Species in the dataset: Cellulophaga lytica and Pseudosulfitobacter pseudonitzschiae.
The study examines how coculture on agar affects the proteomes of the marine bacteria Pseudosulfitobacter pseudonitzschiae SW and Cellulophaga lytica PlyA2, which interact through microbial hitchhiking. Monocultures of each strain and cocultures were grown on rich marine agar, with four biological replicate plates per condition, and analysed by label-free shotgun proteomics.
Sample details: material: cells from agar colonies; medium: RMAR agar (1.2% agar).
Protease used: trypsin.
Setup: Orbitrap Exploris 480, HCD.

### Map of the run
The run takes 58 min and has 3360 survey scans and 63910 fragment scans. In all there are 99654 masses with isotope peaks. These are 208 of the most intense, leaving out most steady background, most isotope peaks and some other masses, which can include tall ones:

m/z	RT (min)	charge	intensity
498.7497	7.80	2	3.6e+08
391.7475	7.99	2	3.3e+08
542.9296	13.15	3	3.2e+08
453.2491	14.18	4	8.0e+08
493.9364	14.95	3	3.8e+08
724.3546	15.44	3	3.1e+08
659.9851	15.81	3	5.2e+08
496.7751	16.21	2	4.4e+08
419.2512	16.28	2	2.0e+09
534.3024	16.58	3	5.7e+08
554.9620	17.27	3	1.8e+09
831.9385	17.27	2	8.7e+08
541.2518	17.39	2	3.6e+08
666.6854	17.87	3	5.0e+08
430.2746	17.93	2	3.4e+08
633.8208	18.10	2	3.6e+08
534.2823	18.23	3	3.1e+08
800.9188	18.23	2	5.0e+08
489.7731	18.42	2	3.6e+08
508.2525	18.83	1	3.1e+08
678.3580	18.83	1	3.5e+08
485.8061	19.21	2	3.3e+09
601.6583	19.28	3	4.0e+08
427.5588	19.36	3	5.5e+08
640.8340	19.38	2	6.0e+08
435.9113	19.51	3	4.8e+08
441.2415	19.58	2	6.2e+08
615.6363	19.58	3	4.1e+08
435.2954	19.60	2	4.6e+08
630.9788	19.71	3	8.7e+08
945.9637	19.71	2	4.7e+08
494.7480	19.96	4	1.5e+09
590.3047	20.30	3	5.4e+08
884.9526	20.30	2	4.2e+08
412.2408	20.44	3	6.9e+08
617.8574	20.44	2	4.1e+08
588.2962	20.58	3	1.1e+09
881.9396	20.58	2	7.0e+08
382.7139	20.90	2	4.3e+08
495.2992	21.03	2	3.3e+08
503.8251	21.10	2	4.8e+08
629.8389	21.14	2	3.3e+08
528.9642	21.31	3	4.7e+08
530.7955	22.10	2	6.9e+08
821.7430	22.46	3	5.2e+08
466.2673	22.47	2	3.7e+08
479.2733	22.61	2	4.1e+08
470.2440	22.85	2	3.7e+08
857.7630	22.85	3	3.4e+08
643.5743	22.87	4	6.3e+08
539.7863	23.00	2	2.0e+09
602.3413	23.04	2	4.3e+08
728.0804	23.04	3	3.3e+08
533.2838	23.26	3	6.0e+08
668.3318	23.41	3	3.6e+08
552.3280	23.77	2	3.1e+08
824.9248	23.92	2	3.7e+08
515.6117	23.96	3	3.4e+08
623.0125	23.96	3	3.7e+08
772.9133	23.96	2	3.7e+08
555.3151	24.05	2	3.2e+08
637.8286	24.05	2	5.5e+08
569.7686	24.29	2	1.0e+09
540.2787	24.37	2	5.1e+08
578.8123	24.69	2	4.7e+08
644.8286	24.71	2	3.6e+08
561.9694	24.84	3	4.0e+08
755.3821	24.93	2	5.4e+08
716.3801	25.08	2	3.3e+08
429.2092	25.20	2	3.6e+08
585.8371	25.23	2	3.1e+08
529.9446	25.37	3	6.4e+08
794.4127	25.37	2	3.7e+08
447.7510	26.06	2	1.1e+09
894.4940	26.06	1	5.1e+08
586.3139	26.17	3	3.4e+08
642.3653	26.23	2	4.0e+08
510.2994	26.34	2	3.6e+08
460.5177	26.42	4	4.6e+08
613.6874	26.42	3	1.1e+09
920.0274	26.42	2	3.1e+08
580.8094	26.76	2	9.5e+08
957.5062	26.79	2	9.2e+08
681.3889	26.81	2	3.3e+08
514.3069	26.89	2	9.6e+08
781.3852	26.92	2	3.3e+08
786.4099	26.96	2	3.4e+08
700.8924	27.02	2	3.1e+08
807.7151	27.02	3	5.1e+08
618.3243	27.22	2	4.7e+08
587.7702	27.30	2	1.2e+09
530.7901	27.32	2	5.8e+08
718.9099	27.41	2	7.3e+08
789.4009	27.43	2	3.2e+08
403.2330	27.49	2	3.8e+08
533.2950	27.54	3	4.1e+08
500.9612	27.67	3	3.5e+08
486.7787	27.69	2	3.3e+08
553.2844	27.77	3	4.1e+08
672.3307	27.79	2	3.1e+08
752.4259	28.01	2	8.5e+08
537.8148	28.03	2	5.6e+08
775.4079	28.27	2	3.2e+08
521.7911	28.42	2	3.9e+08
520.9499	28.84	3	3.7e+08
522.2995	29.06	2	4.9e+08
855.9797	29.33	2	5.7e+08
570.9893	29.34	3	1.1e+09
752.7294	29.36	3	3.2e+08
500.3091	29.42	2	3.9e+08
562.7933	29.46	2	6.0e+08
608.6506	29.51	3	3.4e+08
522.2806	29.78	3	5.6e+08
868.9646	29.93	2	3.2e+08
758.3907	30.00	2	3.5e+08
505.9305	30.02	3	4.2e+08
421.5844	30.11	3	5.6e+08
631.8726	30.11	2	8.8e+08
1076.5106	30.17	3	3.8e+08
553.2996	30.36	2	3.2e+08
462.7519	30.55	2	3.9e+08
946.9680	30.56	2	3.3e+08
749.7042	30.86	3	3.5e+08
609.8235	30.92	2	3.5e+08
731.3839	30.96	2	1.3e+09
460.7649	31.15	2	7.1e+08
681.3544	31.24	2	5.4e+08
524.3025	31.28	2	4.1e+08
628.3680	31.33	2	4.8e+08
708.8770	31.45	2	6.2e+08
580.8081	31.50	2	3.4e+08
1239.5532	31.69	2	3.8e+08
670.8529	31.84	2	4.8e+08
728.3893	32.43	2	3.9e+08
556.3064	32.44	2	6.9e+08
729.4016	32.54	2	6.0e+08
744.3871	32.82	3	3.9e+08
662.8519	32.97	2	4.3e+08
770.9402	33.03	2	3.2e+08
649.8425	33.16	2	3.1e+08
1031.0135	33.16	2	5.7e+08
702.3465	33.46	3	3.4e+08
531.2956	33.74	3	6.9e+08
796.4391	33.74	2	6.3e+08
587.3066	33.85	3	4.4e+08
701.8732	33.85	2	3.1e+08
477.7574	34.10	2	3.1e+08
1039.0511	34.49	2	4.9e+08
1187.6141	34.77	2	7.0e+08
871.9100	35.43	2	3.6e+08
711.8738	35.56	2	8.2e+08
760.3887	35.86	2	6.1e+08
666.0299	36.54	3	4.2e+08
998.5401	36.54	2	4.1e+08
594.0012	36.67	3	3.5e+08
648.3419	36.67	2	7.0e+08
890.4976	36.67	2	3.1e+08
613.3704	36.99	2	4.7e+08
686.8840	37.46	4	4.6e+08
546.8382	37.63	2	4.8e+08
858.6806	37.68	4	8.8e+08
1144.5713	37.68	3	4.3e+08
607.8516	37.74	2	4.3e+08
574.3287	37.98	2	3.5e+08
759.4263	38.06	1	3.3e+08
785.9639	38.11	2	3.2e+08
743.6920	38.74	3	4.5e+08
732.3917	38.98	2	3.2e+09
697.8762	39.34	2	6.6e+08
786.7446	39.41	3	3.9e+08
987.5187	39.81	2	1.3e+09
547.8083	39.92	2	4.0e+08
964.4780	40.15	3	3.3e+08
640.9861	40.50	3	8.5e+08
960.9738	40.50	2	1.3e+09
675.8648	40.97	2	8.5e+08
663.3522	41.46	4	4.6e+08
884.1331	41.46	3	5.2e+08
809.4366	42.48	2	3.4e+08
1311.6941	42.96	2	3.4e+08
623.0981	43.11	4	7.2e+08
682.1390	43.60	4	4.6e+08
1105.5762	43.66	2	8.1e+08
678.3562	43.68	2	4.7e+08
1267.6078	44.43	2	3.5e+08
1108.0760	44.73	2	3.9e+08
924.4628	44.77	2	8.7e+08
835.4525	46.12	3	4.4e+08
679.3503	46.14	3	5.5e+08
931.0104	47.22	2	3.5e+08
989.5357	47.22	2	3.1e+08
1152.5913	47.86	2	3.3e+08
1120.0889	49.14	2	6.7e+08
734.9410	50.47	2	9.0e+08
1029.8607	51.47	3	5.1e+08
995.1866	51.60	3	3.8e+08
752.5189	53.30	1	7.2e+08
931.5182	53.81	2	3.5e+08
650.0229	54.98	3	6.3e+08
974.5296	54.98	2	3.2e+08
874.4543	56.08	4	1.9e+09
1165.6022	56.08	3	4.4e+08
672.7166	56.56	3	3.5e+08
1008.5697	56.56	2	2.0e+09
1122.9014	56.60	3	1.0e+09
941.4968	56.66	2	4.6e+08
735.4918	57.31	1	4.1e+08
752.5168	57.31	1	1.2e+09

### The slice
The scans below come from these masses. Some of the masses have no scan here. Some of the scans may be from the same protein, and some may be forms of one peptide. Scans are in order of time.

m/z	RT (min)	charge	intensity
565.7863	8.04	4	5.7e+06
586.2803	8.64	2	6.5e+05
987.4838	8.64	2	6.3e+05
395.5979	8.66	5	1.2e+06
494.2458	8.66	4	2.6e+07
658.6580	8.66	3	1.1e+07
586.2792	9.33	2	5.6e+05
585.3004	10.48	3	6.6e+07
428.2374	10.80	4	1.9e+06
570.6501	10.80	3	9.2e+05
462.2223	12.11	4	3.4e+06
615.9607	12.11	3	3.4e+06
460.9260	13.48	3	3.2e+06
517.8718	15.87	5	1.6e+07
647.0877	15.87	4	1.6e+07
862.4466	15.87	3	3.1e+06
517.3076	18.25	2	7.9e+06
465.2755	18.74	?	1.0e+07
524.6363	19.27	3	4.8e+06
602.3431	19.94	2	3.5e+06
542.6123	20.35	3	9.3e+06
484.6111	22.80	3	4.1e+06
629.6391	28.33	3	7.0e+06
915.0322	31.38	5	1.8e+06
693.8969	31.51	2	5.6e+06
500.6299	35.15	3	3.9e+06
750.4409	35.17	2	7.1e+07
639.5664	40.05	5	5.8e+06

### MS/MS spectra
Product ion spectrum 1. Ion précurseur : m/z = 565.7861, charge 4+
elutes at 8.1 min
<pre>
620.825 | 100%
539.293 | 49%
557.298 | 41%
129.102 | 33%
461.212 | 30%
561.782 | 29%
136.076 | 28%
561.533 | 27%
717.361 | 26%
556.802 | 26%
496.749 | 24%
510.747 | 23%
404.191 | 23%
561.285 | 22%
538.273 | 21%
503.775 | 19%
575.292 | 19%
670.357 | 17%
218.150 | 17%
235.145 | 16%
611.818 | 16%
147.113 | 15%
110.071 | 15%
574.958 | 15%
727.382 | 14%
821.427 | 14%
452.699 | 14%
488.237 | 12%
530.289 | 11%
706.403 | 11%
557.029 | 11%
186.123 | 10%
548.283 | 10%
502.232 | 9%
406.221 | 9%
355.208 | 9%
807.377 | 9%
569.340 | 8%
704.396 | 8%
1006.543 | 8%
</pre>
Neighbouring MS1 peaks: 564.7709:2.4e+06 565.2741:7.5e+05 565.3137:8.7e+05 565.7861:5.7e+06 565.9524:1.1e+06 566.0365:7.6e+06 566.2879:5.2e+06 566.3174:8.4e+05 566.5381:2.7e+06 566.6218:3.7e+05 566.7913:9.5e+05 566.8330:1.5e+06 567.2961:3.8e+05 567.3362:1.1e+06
Fragment matches: 110.071 immonium H, 129.102 y1-H2O, 136.076 immonium Y, 147.113 y1, 186.123 int. GK, 218.150 y2, 355.208 y3, 404.191 b8++, 406.221 b4-H2O, 452.699 b9-NH3++, 461.212 b9++, 502.232 b10-NH3++, 503.775 y9++, 510.747 b10++, 530.289 y10-H2O++, 538.273 b5, 539.293 y10++, 561.285 prec-H2O++++, 561.533 prec-NH3++++, 561.782 prec-NH3++++ iso1, 569.340 y5, 574.958 y16+++, 575.292 y16+++ iso1, 611.818 y11-H2O++, 620.825 y11++, 670.357 y12++, 706.403 y6, 727.382 y13++, 807.377 b8, 821.427 y7, 1006.543 y9
Putative IDs: {"GTKHNPGDNVYAGKDHTLHAK": "almost certain, 99%"}
Source protein: Large ribosomal subunit protein bL27 (rpmA, F0RE86)

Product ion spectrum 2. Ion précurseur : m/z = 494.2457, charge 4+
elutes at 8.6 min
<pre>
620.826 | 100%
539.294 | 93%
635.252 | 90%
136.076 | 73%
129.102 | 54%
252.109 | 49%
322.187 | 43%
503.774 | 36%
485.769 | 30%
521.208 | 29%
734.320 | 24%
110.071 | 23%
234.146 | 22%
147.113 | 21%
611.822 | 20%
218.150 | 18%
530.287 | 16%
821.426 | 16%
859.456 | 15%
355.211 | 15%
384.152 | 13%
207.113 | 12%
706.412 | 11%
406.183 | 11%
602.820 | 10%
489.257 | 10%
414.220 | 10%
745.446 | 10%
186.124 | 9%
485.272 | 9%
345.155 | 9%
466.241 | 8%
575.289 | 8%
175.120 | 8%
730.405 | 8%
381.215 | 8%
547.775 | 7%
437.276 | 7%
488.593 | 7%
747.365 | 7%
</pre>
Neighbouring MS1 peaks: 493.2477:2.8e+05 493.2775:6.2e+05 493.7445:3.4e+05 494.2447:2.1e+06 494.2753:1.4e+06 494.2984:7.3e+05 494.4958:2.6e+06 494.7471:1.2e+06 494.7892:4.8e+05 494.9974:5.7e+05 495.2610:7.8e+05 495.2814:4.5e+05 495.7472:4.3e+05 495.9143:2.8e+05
Relative to scan 1, the neutral mass is about 286.16 Da lighter. Recurring here: that scan's y1, y2, y3, y7, y9++, y10++ and y11++. Moved by the same mass: scan 1's b5 to 252.109 (b2 here), b8 to 521.208 (b5 here).
Fragment matches: 110.071 immonium H, 129.102 y1-H2O, 136.076 immonium Y, 147.113 y1, 186.124 int. GK, 218.150 y2, 252.109 b2, 322.187 int. LHA, 355.211 y3, 384.152 int. NPGD, 406.183 b4, 414.220 y11+++, 489.257 int. HTLH, 503.774 y9++, 521.208 b5, 530.287 y10-H2O++, 539.294 y10++, 611.822 y11-H2O++, 620.826 y11++, 635.252 b6, 734.320 b7, 821.426 y7
Putative IDs: {"HNPGDNVYAGKDHTLHAK": "almost certain, 99%"}
Source protein: Large ribosomal subunit protein bL27 (rpmA, F0RE86)

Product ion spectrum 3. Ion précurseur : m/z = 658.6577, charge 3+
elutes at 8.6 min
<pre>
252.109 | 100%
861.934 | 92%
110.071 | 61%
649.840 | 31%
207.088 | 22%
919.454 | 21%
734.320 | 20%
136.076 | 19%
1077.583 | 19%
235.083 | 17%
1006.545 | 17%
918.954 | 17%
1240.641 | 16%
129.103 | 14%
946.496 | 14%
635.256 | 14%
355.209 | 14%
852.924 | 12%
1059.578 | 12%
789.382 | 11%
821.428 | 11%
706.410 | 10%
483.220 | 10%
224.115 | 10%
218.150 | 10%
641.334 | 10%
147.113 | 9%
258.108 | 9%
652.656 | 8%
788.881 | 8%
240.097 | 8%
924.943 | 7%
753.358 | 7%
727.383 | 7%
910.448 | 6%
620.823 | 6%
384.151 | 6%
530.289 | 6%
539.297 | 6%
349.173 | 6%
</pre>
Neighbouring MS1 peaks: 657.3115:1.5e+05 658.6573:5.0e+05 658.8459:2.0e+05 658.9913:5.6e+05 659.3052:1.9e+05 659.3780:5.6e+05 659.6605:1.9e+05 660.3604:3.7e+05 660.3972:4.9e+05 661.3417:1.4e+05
The same neutral mass as scan 2, at another charge and at about the same time. Recurring here: that scan's b6, b7, y1, y2, y3, y7, y10++ and y11++.
Fragment matches: 110.071 immonium H, 129.103 y1-H2O, 136.076 immonium Y, 147.113 y1, 218.150 y2, 224.115 a2, 235.083 b2-NH3, 252.109 b2, 355.209 y3, 384.151 int. NPGD, 483.220 int. PGDNV, 530.289 y10-H2O++, 539.297 y10++, 620.823 y11++, 635.256 b6, 652.656 prec-H2O+++, 727.383 y13++, 734.320 b7, 821.428 y7, 852.924 y16-H2O++, 861.934 y16++, 910.448 y17-NH3++, 918.954 y17++, 919.454 y17++ iso1, 1006.545 y9, 1059.578 y10-H2O, 1077.583 y10, 1240.641 y11
Putative IDs: {"HNPGDNVYAGKDHTLHAK": "almost certain, 99%"}
Source protein: Large ribosomal subunit protein bL27 (rpmA, F0RE86)

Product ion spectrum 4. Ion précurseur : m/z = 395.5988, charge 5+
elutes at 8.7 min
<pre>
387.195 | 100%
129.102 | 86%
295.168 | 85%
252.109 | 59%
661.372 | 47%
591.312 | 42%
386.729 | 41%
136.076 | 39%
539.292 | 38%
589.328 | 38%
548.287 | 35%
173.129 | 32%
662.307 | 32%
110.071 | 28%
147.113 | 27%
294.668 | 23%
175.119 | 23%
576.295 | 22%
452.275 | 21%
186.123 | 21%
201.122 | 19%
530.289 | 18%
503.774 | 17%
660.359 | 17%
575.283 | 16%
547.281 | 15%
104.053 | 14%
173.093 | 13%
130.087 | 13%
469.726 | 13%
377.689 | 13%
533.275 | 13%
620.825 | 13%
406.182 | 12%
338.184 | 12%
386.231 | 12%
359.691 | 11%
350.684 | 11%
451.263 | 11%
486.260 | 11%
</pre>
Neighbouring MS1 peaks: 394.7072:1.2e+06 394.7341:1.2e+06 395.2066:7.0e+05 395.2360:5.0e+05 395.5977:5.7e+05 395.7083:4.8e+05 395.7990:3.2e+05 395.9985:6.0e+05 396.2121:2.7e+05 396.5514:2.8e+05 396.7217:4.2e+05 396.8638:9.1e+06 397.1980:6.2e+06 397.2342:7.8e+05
Same neutral mass as scan 2, at another charge and at about the same time. Shared peaks include scan 2's b2, b4, y1, y9++, y10++ and y11++.
Fragment matches: 110.071 immonium H, 129.102 y1-H2O, 130.087 y1-NH3, 136.076 immonium Y, 147.113 y1, 201.122 y2-NH3, 252.109 b2, 338.184 y3-NH3, 406.182 b4, 451.263 y4-NH3, 503.774 y9++, 530.289 y10-H2O++, 539.292 y10++, 620.825 y11++
Putative IDs: {"HNPGDNVYAGKDHTLHAK": "highly likely, 90%"}
Source protein: Large ribosomal subunit protein bL27 (rpmA, F0RE86)

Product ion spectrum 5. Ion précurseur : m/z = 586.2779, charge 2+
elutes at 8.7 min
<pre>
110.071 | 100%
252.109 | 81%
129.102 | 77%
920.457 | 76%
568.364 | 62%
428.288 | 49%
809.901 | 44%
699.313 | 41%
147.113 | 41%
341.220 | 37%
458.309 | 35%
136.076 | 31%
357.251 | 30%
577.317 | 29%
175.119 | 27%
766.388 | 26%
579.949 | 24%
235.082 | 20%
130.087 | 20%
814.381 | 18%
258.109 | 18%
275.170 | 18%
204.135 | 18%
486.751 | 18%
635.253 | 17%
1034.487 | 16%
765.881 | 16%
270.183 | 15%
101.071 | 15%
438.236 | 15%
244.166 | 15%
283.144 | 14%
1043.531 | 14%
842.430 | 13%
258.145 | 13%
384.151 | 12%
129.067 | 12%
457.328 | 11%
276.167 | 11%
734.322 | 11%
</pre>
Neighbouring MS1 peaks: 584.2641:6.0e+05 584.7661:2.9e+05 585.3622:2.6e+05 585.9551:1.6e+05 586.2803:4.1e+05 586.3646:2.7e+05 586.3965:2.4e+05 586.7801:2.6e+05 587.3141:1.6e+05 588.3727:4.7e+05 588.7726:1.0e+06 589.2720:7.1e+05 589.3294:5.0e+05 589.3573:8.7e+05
Against scan 3, the neutral mass is about 802.41 Da lighter. The peaks in common include that scan's b2, b6, b7 and y1. Shifted by that mass: that scan's y9 to 204.135 (y2 here), y10 to 275.170 (y3 here), y11 to 438.236 (y4 here).
Fragment matches: 101.071 int. AG-CO, 110.071 immonium H, 129.067 int. AG, 129.102 y1-H2O, 130.087 y1-NH3, 136.076 immonium Y, 147.113 y1, 204.135 y2, 235.082 b2-NH3, 252.109 b2, 258.145 y3-NH3, 275.170 y3, 384.151 int. NPGD, 438.236 y4, 635.253 b6, 734.322 b7, 920.457 y9, 1034.487 y10
Putative IDs: {"HNPGDNVYAGK": "almost certain, 99%"}
Source protein: Large ribosomal subunit protein bL27 (rpmA, F0RE86)

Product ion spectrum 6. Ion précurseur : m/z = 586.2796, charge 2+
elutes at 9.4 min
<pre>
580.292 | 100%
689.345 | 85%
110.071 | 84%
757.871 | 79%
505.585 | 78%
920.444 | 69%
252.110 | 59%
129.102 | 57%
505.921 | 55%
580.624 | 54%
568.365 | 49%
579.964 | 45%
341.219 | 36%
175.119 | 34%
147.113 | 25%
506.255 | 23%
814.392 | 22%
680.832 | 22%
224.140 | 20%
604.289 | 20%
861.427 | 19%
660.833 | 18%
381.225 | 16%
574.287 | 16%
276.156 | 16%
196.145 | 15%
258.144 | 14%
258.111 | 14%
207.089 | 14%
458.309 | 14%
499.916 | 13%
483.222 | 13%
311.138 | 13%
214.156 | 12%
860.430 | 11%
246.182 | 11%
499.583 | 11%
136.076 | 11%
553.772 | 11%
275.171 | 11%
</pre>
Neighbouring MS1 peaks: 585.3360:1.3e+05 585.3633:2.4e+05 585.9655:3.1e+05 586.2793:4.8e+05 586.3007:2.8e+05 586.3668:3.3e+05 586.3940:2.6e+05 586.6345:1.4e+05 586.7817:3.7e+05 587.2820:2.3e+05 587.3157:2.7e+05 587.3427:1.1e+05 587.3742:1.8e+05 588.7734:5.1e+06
Same precursor as scan 5. Shared peaks include that scan's b2, y1, y3 and y9.
Fragment matches: 110.071 immonium H, 129.102 y1-H2O, 136.076 immonium Y, 147.113 y1, 252.110 b2, 258.144 y3-NH3, 275.171 y3, 483.222 int. PGDNV, 920.444 y9
Putative IDs: {"HNPGDNVYAGK": "highly likely, 90%"}
Source protein: Large ribosomal subunit protein bL27 (rpmA, F0RE86)

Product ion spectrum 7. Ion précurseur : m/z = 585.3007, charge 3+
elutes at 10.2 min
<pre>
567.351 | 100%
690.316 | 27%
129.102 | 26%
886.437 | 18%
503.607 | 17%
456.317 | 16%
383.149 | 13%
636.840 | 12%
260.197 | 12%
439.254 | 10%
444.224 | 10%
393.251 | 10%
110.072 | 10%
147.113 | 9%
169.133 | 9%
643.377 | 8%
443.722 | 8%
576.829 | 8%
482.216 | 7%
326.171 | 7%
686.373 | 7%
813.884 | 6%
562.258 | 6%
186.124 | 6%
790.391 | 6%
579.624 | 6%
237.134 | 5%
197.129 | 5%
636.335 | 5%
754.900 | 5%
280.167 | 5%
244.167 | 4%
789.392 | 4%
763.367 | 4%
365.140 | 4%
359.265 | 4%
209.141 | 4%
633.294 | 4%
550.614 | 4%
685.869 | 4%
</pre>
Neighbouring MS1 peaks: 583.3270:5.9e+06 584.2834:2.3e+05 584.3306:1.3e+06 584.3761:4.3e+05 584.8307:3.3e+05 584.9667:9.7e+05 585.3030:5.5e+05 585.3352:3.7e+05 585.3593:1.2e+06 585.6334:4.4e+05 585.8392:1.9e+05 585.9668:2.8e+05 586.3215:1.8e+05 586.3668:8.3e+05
Fragment matches: no ion series assigned
Putative IDs: no peptide assigned
Seems to contain ions of: NMHVVTGKPVGAGGSEGR (3+), giving 383.149 b3, 482.216 b4, 562.258 y6, 633.294 y7, 690.316 y8, 886.437 y10

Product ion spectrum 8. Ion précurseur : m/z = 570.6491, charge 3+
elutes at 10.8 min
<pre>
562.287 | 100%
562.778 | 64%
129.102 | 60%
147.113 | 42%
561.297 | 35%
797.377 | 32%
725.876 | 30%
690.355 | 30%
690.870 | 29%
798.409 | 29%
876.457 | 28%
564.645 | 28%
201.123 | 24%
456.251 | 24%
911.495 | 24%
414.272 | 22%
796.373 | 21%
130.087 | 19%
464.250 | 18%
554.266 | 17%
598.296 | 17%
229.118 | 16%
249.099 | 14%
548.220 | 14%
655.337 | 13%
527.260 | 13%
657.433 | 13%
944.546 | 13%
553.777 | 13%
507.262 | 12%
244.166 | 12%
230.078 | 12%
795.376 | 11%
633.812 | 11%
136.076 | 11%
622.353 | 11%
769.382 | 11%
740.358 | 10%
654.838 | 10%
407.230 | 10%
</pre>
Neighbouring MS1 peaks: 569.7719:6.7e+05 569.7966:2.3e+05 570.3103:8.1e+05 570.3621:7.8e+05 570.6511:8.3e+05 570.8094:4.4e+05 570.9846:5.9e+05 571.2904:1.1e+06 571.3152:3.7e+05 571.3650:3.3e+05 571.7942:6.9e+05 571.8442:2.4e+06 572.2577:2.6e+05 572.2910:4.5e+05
Fragment matches: 129.102 y1-H2O, 130.087 y1-NH3, 147.113 y1, 527.260 b11++, 553.777 b12-H2O++, 554.266 b12-NH3++, 562.778 b12++, 564.645 prec-H2O+++, 598.296 b13++, 622.353 y13++, 654.838 b14++, 655.337 b14++ iso1, 657.433 y7, 690.355 b15++, 725.876 b16++, 944.546 y10
Putative IDs: {"SGGKHGNKGTEAAIAAIK": "almost certain, 99%"}
Source protein: 6,7-dimethyl-8-ribityllumazine synthase (ribH, F0RH56)

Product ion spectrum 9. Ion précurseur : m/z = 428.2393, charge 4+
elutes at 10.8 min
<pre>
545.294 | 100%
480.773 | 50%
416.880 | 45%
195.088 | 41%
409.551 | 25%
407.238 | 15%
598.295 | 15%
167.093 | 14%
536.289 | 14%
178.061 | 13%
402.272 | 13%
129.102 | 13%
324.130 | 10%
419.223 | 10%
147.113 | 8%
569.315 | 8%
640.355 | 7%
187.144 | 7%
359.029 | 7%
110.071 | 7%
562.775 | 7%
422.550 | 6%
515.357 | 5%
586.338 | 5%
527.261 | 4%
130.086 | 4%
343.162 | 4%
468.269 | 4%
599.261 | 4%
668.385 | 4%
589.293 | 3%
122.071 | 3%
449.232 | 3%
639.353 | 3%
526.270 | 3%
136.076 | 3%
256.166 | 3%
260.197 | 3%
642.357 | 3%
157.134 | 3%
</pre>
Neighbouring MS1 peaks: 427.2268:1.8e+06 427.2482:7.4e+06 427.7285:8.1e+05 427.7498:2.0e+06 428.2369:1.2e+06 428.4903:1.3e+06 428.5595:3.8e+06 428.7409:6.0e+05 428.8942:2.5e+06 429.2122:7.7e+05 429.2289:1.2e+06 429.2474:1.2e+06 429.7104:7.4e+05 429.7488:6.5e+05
Same neutral mass as scan 8, at another charge and at about the same time. Shared peaks include scan 8's b11++, b12++, b13++ and y1.
Fragment matches: 110.071 immonium H, 129.102 y1-H2O, 130.086 y1-NH3, 147.113 y1, 260.197 y2, 402.272 y4, 449.232 b5-H2O, 515.357 y5, 527.261 b11++, 562.775 b12++, 589.293 b13-H2O++, 598.295 b13++
Putative IDs: {"SGGKHGNKGTEAAIAAIK": "highly likely, 90%"}
Source protein: 6,7-dimethyl-8-ribityllumazine synthase (ribH, F0RH56)

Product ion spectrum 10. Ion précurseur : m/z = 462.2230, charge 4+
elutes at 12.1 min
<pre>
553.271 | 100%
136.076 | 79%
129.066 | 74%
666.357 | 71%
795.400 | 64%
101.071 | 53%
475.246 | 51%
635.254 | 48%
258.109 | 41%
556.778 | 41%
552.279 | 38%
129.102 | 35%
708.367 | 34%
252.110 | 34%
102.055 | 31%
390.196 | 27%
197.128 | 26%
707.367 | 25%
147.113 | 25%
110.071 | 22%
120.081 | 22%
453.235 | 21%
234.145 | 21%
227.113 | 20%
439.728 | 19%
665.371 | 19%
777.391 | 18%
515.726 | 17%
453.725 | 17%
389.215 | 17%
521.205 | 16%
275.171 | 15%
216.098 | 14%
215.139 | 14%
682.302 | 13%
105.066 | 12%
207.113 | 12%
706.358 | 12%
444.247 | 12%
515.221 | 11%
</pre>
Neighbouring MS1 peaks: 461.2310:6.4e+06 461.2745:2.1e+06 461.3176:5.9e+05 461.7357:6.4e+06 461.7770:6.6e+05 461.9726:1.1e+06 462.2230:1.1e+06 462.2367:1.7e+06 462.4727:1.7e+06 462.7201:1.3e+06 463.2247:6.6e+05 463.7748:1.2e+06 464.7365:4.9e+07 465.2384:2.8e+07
Compared with scan 3, the neutral mass is about 128.09 Da lighter. The peaks in common include that scan's b2 and b6. Moved by the same mass, divided by the ion's charge: scan 3's y3 to 227.113 (y2 here), y10++ to 475.246 (y9++ here), y11++ to 556.778 (y10++ here).
Fragment matches: 110.071 immonium H, 136.076 immonium Y, 227.113 y2, 252.110 b2, 439.728 y8++, 475.246 y9++, 556.778 y10++, 635.254 b6
Putative IDs: {"HNPGDNVYAGKDHTLHA": "highly likely, 90%"}
Source protein: Large ribosomal subunit protein bL27 (rpmA, F0RE86)

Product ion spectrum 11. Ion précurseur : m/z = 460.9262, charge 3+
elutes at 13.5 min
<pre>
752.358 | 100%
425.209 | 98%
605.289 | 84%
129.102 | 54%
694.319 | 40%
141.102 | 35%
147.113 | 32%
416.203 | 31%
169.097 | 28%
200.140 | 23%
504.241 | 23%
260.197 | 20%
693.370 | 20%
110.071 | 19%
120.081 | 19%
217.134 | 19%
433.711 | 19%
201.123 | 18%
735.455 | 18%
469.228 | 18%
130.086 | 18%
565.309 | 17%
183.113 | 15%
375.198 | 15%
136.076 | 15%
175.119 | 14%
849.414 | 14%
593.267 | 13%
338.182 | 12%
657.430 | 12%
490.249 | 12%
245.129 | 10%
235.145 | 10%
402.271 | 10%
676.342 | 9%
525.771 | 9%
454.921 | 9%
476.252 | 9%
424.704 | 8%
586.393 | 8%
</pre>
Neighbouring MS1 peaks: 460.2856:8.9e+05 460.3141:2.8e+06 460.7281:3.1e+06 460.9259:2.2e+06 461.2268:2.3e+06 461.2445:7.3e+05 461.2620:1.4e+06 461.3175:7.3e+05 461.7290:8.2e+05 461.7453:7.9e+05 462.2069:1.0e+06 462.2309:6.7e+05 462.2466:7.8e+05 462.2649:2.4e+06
Against scan 8, this peptide measures about 329.17 Da lighter. Shared peaks include that scan's y1 and y7. Shifted by that mass, divided by the ion's charge: that scan's b13++ to 433.711 (b9++ here), b14++ to 490.249 (b10++ here), b15++ to 525.771 (b11++ here).
Fragment matches: 110.071 immonium H, 129.102 y1-H2O, 130.086 y1-NH3, 147.113 y1, 260.197 y2, 402.271 y4, 424.704 b9-H2O++, 433.711 b9++, 454.921 prec-H2O+++, 490.249 b10++, 525.771 b11++, 586.393 y6, 657.430 y7
Putative IDs: {"HGNKGTEAAIAAIK": "almost certain, 99%"}
Source protein: 6,7-dimethyl-8-ribityllumazine synthase (ribH, F0RH56)

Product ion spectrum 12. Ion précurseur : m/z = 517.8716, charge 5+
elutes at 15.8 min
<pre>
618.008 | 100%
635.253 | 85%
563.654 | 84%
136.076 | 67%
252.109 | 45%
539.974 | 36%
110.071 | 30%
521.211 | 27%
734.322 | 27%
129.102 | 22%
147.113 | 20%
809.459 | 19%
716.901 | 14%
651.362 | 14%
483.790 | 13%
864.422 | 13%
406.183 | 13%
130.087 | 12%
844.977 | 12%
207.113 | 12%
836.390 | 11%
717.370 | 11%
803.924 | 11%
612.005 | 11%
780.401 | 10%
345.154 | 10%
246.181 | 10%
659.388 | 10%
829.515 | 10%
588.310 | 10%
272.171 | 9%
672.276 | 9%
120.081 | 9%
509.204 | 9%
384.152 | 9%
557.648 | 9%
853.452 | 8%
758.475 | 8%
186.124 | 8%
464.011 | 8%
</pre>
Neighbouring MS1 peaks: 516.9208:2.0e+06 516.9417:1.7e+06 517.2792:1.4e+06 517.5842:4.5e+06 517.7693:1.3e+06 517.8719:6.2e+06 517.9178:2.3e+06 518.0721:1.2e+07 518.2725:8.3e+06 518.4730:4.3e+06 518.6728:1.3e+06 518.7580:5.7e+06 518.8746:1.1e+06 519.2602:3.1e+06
Against scan 4, the neutral mass is about 611.36 Da heavier. Shared peaks include that scan's b2, b4 and y1. Shifted by that mass, divided by the ion's charge: scan 4's y9++ to 809.459 (y15++ here), y10++ to 844.977 (y16++ here).
Fragment matches: 110.071 immonium H, 129.102 y1-H2O, 130.087 y1-NH3, 136.076 immonium Y, 147.113 y1, 186.124 int. GK, 246.181 y2, 252.109 b2, 384.152 int. NPGD, 406.183 b4, 483.790 y9++, 521.211 b5, 539.974 y15+++, 563.654 y16+++, 618.008 y17+++, 635.253 b6, 659.388 y12++, 716.901 y13++, 734.322 b7, 758.475 y7, 809.459 y15++, 829.515 y8, 844.977 y16++
Putative IDs: {"HNPGDNVYAGKDHTLHAKVDGIVK": "almost certain, 99%"}
Source protein: Large ribosomal subunit protein bL27 (rpmA, F0RE86)

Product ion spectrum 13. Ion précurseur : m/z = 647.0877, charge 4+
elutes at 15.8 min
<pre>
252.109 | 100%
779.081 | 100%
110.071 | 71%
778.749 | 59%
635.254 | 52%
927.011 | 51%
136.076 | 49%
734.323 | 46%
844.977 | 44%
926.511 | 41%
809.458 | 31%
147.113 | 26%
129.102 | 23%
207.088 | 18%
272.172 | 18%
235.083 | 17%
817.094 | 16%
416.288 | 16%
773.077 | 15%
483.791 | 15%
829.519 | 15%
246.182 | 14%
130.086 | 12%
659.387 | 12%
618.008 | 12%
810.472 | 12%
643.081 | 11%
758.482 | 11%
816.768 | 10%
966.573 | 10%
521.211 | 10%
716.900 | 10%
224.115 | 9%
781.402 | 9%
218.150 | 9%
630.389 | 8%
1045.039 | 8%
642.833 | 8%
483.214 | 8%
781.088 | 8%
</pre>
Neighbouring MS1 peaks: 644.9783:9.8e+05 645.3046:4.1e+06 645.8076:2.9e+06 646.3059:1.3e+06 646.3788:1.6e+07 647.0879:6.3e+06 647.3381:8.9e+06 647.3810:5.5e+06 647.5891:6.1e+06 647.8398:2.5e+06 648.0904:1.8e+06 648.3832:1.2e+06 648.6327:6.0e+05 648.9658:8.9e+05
Same neutral mass as scan 12, at another charge and at about the same time. The peaks in common include scan 12's y7, y8, y9++, y12++, y13++, y15++, y16++ and y17+++.
Fragment matches: 110.071 immonium H, 129.102 y1-H2O, 130.086 y1-NH3, 136.076 immonium Y, 147.113 y1, 224.115 a2, 235.083 b2-NH3, 246.182 y2, 252.109 b2, 416.288 y4, 483.791 y9++, 521.211 b5, 618.008 y17+++, 630.389 y6, 635.254 b6, 642.833 prec-NH3++++, 643.081 prec-NH3++++ iso1, 659.387 y12++, 716.900 y13++, 734.323 b7, 758.482 y7, 778.749 y22+++, 779.081 y22+++ iso1, 809.458 y15++, 816.768 y23+++, 829.519 y8, 844.977 y16++, 926.511 y17++, 927.011 y17++ iso1, 966.573 y9
Putative IDs: {"HNPGDNVYAGKDHTLHAKVDGIVK": "almost certain, 99%"}
Source protein: Large ribosomal subunit protein bL27 (rpmA, F0RE86)

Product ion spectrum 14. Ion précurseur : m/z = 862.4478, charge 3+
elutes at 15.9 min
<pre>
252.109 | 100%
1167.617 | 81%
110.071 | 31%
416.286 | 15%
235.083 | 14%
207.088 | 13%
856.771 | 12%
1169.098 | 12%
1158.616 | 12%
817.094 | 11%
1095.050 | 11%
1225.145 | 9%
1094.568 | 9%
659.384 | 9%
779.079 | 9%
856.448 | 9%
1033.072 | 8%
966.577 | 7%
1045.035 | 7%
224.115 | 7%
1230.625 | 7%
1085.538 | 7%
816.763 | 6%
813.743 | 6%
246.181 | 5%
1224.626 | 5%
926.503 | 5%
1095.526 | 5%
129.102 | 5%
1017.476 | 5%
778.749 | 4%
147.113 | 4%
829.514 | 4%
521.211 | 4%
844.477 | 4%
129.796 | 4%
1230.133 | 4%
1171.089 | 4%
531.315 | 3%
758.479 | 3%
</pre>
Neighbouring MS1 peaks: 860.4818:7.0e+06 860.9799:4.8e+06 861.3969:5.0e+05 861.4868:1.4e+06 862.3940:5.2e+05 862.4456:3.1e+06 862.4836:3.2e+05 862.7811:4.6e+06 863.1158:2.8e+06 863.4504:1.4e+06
Same neutral mass as scan 12, at another charge and at about the same time. The peaks in common include that scan's b2, b5, y1, y2, y7, y8 and y12++.
Fragment matches: 110.071 immonium H, 129.102 y1-H2O, 147.113 y1, 224.115 a2, 235.083 b2-NH3, 246.181 y2, 252.109 b2, 416.286 y4, 521.211 b5, 531.315 y5, 659.384 y12++, 758.479 y7, 778.749 y22+++, 779.079 y22+++ iso1, 816.763 y23+++, 817.094 y23+++ iso1, 829.514 y8, 856.448 prec-H2O+++, 856.771 prec-NH3+++, 926.503 y17++, 966.577 y9, 1033.072 y19++, 1085.538 b20++, 1158.616 y22-H2O++, 1167.617 y22++, 1224.626 y23++
Putative IDs: {"HNPGDNVYAGKDHTLHAKVDGIVK": "almost certain, 99%"}
Source protein: Large ribosomal subunit protein bL27 (rpmA, F0RE86)

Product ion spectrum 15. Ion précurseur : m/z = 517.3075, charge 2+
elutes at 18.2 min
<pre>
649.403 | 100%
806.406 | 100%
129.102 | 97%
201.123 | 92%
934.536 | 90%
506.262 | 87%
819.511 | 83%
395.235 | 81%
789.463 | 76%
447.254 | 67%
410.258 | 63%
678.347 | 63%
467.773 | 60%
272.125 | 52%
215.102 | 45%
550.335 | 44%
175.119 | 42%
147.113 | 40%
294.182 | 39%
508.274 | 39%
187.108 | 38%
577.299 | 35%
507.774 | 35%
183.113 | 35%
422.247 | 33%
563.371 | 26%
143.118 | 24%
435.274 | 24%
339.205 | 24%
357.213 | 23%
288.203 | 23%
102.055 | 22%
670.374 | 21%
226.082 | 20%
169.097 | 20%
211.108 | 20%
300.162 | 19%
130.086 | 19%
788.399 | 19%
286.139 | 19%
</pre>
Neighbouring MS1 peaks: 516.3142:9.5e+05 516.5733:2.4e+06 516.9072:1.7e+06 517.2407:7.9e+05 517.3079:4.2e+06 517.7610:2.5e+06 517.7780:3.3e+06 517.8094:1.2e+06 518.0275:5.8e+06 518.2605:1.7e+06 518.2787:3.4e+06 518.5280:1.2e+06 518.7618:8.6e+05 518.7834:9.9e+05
Fragment matches: 129.102 y1-H2O, 130.086 y1-NH3, 147.113 y1, 187.108 a2, 215.102 b2, 272.125 b3, 286.139 int. DGI, 410.258 y7++, 467.773 y8++, 550.335 y4, 649.403 y5, 819.511 y7, 934.536 y8
Putative IDs: {"VDGIVKFQK": "almost certain, 98%"}
Source protein: Large ribosomal subunit protein bL27 (rpmA, F0RE86)

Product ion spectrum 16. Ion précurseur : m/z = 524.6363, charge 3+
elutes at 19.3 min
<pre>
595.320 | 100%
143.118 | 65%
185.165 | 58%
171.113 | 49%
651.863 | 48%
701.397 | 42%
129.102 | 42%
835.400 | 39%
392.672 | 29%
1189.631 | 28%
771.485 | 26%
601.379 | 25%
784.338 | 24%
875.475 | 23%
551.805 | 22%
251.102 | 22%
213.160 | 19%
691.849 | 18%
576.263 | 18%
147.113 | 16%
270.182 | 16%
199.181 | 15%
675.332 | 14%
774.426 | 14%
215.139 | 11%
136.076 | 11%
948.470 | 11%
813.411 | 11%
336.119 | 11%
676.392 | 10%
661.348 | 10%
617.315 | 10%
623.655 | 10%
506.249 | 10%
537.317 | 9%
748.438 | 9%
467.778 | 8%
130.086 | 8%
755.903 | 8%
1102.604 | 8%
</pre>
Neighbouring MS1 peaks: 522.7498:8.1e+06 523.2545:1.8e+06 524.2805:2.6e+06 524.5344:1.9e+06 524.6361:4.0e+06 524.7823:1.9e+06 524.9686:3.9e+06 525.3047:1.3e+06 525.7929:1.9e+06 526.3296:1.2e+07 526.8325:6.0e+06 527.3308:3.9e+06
Fragment matches: 129.102 y1-H2O, 130.086 y1-NH3, 143.118 a2, 147.113 y1, 171.113 b2, 185.165 int. VI-CO, 213.160 int. VI, 215.139 int. IT, 270.182 b3, 551.805 y10++, 595.320 y11++, 651.863 y12++, 701.397 y13++, 774.426 y6, 875.475 y7, 1102.604 y10, 1189.631 y11
Putative IDs: {"AVVISGGITHQFSKK": "almost certain, 99%"}
Source protein: DUF4437 domain-containing protein (Celly_2868, F0RBN5)

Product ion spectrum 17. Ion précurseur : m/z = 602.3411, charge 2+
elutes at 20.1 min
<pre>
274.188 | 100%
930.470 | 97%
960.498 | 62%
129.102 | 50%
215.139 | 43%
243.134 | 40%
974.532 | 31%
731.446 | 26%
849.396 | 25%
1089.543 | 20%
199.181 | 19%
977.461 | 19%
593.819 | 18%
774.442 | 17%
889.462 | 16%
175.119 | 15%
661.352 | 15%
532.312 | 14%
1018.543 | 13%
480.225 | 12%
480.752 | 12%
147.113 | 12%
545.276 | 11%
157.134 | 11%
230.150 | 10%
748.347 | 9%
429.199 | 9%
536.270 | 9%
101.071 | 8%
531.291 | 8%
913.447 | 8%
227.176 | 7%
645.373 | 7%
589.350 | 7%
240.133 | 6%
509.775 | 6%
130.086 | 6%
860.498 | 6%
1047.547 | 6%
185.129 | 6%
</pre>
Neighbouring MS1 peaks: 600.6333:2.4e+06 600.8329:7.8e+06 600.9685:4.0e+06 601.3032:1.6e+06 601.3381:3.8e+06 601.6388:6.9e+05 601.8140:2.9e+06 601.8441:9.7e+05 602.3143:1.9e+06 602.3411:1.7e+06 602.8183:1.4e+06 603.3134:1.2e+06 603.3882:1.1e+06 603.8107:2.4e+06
Fragment matches: 129.102 y1-H2O, 130.086 y1-NH3, 147.113 y1, 230.150 b2, 731.446 y7, 974.532 y9
Putative IDs: {"TKNEPAGFLVK": "highly likely, 90%"}
Source protein: DUF4437 domain-containing protein (Celly_2868, F0RBN5)

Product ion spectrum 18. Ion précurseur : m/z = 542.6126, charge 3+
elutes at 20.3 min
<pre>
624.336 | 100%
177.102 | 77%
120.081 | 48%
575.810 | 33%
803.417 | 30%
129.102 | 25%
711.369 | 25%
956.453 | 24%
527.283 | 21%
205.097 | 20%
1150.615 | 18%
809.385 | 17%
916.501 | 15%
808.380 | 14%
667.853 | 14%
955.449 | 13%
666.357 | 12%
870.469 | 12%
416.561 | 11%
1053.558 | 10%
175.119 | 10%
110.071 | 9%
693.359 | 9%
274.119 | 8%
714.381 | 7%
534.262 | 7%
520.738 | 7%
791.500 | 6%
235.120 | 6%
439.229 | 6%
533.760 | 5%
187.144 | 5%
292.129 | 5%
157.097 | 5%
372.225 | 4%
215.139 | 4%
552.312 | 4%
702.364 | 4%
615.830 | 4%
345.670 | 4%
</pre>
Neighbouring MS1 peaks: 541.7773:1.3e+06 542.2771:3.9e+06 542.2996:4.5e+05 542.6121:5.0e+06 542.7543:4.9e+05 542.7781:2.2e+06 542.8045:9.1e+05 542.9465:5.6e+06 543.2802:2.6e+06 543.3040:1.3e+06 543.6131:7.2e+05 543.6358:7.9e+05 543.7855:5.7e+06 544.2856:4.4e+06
Fragment matches: 110.071 immonium H, 120.081 immonium F, 175.119 y1, 177.102 a2, 187.144 int. IT-CO, 205.097 b2, 215.139 int. IT, 235.120 int. PH, 274.119 b3-H2O, 292.129 b3, 439.229 y3, 527.283 y8++, 552.312 y4, 575.810 y9++, 624.336 y10++, 666.357 y5, 667.853 y11++, 702.364 y12-H2O++, 711.369 y12++, 803.417 y6, 916.501 y7, 1053.558 y8, 1150.615 y9
Putative IDs: {"GFSSPPHIHNITYR": "almost certain, 99%"}
Source protein: DUF4437 domain-containing protein (Celly_2868, F0RBN5)

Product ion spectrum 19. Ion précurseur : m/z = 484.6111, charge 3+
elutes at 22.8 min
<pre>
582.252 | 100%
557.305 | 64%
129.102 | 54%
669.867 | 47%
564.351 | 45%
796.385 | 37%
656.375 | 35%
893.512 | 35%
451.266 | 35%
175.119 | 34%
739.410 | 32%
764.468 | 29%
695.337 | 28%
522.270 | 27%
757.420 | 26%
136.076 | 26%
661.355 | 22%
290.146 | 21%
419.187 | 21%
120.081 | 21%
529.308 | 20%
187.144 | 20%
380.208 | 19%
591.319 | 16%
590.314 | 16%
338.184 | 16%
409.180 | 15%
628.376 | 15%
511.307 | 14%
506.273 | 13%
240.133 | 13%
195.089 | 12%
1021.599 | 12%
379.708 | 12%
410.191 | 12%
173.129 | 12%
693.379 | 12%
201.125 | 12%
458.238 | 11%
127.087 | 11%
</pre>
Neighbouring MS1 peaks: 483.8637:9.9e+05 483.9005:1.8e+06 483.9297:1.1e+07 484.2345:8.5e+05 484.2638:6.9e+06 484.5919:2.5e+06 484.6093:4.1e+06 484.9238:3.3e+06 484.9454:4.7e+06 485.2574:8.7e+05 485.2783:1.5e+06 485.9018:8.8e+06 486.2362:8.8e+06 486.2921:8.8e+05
Fragment matches: 136.076 immonium Y, 173.129 a2, 175.119 y1, 201.125 b2, 451.266 y3, 511.307 y8++, 564.351 y4, 661.355 y11-NH3++, 669.867 y11++, 764.468 y6, 893.512 y7, 1021.599 y8
Putative IDs: {"ISTEKETVIYIR": "almost certain, 99%"}
Source protein: DUF4437 domain-containing protein (Celly_2868, F0RBN5)

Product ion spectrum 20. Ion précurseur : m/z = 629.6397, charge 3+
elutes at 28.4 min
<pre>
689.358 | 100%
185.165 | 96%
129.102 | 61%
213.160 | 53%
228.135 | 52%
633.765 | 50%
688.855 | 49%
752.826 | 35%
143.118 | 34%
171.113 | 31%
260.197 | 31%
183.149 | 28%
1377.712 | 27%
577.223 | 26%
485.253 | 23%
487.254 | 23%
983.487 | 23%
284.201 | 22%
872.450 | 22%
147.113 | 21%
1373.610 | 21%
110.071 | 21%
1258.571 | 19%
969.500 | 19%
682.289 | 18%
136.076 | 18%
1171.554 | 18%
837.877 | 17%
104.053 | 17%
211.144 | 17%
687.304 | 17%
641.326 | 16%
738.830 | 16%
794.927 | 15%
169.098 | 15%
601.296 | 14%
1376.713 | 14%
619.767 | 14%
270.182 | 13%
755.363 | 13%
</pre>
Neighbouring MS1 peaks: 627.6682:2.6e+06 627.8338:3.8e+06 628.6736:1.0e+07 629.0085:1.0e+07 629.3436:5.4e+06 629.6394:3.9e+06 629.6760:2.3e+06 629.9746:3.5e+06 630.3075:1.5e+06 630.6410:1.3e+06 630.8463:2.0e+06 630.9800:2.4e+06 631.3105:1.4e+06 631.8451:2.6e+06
Fragment matches: no ion series assigned
Putative IDs: none found

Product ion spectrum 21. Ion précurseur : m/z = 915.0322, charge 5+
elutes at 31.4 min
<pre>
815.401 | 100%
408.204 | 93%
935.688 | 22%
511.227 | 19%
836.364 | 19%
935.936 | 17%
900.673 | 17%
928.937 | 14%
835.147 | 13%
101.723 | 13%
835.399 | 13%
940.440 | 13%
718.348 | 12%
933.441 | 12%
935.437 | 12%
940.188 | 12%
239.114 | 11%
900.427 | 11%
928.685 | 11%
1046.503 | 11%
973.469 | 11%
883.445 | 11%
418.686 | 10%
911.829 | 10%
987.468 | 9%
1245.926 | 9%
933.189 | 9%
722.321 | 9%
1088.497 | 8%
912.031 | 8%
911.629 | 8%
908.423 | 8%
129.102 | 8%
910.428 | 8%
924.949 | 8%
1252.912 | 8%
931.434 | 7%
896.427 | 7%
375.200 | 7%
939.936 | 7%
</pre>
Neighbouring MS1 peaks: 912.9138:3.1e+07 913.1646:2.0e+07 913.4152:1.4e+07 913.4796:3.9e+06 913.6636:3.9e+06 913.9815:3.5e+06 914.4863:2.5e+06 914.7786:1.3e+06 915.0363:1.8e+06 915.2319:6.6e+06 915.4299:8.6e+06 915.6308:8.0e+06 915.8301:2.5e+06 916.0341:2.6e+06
Fragment matches: no ion series assigned
Putative IDs: no confident match

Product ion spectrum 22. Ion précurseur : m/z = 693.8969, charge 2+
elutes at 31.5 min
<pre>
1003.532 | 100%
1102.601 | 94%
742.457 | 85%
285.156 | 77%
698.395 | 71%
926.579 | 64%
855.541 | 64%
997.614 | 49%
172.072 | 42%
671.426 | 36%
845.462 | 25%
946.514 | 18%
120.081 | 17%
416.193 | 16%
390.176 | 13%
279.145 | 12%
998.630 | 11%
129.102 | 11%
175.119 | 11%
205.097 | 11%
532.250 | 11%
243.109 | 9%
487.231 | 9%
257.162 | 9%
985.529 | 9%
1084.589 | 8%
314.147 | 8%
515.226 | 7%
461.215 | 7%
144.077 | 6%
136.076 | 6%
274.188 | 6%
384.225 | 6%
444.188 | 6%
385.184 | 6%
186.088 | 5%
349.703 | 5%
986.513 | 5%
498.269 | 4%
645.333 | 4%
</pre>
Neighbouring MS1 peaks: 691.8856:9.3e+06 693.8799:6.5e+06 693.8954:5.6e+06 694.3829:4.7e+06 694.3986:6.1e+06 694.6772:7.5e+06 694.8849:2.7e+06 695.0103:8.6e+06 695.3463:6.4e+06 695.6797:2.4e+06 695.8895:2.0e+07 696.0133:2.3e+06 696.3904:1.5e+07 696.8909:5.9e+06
Fragment matches: 120.081 immonium F, 144.077 int. GN-CO, 172.072 int. GN, 175.119 y1, 186.088 int. GQ, 205.097 b2, 243.109 int. GGQ, 257.162 y2-NH3, 274.188 y2, 285.156 int. GNI, 314.147 int. GGQA, 384.225 int. QAAI, 390.176 b4, 444.188 b5-NH3, 461.215 b5, 515.226 b6-NH3, 532.250 b6, 645.333 b7, 671.426 y6, 742.457 y7, 855.541 y8, 926.579 y9, 997.614 y10
Putative IDs: {"FGGQAAIAGNILVR": "almost certain, 99%"}
Source protein: Large ribosomal subunit protein bL27 (rpmA, F0RE86)

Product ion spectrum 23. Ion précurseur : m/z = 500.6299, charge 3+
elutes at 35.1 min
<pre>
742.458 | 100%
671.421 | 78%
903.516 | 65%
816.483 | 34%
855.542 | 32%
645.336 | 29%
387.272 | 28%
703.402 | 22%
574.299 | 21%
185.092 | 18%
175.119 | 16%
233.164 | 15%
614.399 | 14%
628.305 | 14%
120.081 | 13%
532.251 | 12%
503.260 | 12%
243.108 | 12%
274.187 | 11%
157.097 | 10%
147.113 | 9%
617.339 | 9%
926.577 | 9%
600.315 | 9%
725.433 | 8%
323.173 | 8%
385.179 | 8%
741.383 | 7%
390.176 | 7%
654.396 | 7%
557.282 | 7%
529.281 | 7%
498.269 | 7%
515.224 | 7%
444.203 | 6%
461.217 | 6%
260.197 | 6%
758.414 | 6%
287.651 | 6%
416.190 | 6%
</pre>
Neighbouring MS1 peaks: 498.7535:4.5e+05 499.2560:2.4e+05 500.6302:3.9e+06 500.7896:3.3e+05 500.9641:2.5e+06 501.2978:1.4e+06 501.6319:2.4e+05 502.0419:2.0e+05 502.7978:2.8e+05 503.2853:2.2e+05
Compared with scan 22, this peptide measures about 113.09 Da heavier. The peaks in common include that scan's y1, y2, y6, y7, y8 and y9. Moved by the same mass: that scan's b4 to 503.260 (b5 here), b5 to 574.299 (b6 here), b6 to 645.336 (b7 here), b7 to 758.414 (b8 here).
Fragment matches: 120.081 immonium F, 175.119 y1, 233.164 a2, 243.108 int. GGQ, 274.187 y2, 387.272 y3, 390.176 int. FGGQ, 503.260 b5, 574.299 b6, 614.399 y5, 617.339 a7, 628.305 b7-NH3, 645.336 b7, 654.396 y6-NH3, 671.421 y6, 725.433 y7-NH3, 742.458 y7, 758.414 b8, 855.542 y8, 926.577 y9
Putative IDs: {"IFGGQAAIAGNILVR": "almost certain, 99%"}
Source protein: Large ribosomal subunit protein bL27 (rpmA, F0RE86)

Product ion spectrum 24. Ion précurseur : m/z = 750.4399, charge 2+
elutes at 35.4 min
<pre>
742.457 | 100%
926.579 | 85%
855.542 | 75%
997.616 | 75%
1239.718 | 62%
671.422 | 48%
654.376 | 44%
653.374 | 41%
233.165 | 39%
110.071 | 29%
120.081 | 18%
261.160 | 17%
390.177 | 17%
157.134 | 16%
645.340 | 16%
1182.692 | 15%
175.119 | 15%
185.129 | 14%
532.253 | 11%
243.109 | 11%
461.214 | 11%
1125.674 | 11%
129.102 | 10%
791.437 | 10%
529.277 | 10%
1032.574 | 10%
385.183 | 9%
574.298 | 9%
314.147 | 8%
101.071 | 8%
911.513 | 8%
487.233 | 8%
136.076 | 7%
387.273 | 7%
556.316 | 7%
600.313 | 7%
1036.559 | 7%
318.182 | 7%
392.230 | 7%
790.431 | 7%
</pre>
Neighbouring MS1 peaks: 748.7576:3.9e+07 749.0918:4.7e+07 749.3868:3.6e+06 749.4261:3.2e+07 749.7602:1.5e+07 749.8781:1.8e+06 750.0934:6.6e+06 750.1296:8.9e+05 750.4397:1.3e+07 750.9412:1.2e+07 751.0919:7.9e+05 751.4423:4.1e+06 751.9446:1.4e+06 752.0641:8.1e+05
The same neutral mass as scan 23, at another charge and at about the same time. The peaks in common include scan 23's b6, b7, y1, y3, y6, y7, y8 and y9.
Fragment matches: 101.071 immonium Q, 120.081 immonium F, 157.134 int. AI-CO, 175.119 y1, 185.129 int. AI, 233.165 a2, 243.109 int. GGQ, 261.160 b2, 314.147 int. GGQA, 318.182 b3, 387.273 y3, 390.177 int. FGGQ, 574.298 b6, 645.340 b7, 671.422 y6, 742.457 y7, 855.542 y8, 926.579 y9, 997.616 y10, 1125.674 y11, 1182.692 y12, 1239.718 y13
Putative IDs: {"IFGGQAAIAGNILVR": "almost certain, 99%"}
Source protein: Large ribosomal subunit protein bL27 (rpmA, F0RE86)

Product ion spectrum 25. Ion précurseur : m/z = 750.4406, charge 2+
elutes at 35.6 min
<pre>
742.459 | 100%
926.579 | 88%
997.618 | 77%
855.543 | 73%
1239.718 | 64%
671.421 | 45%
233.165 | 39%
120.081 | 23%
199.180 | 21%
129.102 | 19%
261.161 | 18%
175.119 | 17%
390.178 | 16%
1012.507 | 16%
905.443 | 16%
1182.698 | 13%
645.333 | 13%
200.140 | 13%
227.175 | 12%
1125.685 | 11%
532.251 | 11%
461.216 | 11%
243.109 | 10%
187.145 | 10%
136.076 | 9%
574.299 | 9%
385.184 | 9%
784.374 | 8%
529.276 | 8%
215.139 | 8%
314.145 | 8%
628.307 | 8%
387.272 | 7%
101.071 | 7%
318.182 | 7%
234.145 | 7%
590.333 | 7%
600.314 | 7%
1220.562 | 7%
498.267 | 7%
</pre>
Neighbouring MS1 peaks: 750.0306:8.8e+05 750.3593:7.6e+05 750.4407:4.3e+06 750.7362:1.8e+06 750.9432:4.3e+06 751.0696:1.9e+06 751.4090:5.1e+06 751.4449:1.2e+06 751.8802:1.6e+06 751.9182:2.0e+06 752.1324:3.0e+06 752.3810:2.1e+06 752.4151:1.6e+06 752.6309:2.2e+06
The same neutral mass as scan 23, at another charge and at about the same time. Shared peaks include scan 23's b6, b7, y1, y3, y6, y7, y8 and y9.
Fragment matches: 101.071 immonium Q, 120.081 immonium F, 175.119 y1, 199.180 int. IL-CO, 227.175 int. IL, 233.165 a2, 243.109 int. GGQ, 261.161 b2, 314.145 int. GGQA, 318.182 b3, 387.272 y3, 390.178 int. FGGQ, 574.299 b6, 628.307 b7-NH3, 645.333 b7, 671.421 y6, 742.459 y7, 855.543 y8, 926.579 y9, 997.618 y10, 1125.685 y11, 1182.698 y12, 1239.718 y13
Putative IDs: {"IFGGQAAIAGNILVR": "almost certain, 99%"}
Source protein: Large ribosomal subunit protein bL27 (rpmA, F0RE86)

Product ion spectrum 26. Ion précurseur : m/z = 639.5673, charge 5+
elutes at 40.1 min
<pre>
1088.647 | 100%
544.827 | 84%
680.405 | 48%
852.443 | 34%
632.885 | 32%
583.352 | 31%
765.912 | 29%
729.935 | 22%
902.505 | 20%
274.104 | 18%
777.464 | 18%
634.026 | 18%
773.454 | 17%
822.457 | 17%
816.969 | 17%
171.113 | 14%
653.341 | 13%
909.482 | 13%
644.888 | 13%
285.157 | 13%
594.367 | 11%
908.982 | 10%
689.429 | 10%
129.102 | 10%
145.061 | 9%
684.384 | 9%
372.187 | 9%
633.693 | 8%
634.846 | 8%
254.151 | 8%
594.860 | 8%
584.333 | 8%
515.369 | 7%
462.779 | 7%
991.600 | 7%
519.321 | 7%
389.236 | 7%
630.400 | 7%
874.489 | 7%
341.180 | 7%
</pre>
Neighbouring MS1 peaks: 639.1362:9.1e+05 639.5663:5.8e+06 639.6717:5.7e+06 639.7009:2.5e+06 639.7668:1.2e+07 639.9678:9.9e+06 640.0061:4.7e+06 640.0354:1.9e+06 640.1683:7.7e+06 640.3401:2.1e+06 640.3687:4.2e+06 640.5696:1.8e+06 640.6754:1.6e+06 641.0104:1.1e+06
Fragment matches: no ion series assigned
Putative IDs: no confident match
Seems to contain ions of: LGNSSVATVPTLFDLVKR (3+), giving 171.113 b2, 285.157 b3, 372.187 b4, 515.369 y4, 777.464 y6, 991.600 y8, 1088.647 y9

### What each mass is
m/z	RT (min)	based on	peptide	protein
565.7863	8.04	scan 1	GTKHNPGDNVYAGKDHTLHAK	rpmA
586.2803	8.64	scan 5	HNPGDNVYAGK	rpmA
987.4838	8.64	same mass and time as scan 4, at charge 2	HNPGDNVYAGKDHTLHAK	rpmA
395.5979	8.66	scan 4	HNPGDNVYAGKDHTLHAK	rpmA
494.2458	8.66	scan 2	HNPGDNVYAGKDHTLHAK	rpmA
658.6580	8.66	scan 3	HNPGDNVYAGKDHTLHAK	rpmA
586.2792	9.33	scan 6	HNPGDNVYAGK	rpmA
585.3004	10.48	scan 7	unassigned	-
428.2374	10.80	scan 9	SGGKHGNKGTEAAIAAIK	ribH
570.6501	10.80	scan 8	SGGKHGNKGTEAAIAAIK	ribH
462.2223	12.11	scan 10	HNPGDNVYAGKDHTLHA	rpmA
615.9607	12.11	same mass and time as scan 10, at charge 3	HNPGDNVYAGKDHTLHA	rpmA
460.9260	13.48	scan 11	HGNKGTEAAIAAIK	ribH
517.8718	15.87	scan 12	HNPGDNVYAGKDHTLHAKVDGIVK	rpmA
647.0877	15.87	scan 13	HNPGDNVYAGKDHTLHAKVDGIVK	rpmA
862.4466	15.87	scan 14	HNPGDNVYAGKDHTLHAKVDGIVK	rpmA
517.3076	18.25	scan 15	VDGIVKFQK	rpmA
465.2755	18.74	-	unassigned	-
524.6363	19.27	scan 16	AVVISGGITHQFSKK	DUF4437 domain-containing protein (F0RBN5)
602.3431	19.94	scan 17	TKNEPAGFLVK	DUF4437 domain-containing protein (F0RBN5)
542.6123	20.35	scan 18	GFSSPPHIHNITYR	DUF4437 domain-containing protein (F0RBN5)
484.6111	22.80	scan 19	ISTEKETVIYIR	DUF4437 domain-containing protein (F0RBN5)
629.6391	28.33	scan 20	unassigned	-
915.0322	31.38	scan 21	unassigned	-
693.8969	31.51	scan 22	FGGQAAIAGNILVR	rpmA
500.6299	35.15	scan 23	IFGGQAAIAGNILVR	rpmA
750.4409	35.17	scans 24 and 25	IFGGQAAIAGNILVR	rpmA
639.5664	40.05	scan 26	unassigned	-

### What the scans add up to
- Scans 1, 2, 3, 4, 5, 6, 10, 12, 13, 14, 15, 22, 23, 24 and 25: 8 peptides of Large ribosomal subunit protein bL27 (rpmA, F0RE86). These scans cover residues 25-39 and 42-71 of its 86 residues.
- Scans 8, 9 and 11: 2 peptides of 6,7-dimethyl-8-ribityllumazine synthase (ribH, F0RH56). These scans cover residues 137-154 of its 160 residues.
- Scans 16, 17, 18 and 19: 4 peptides of DUF4437 domain-containing protein (Celly_2868, F0RBN5). These scans cover residues 63-73, 77-90, 222-236 and 258-269 of its 277 residues.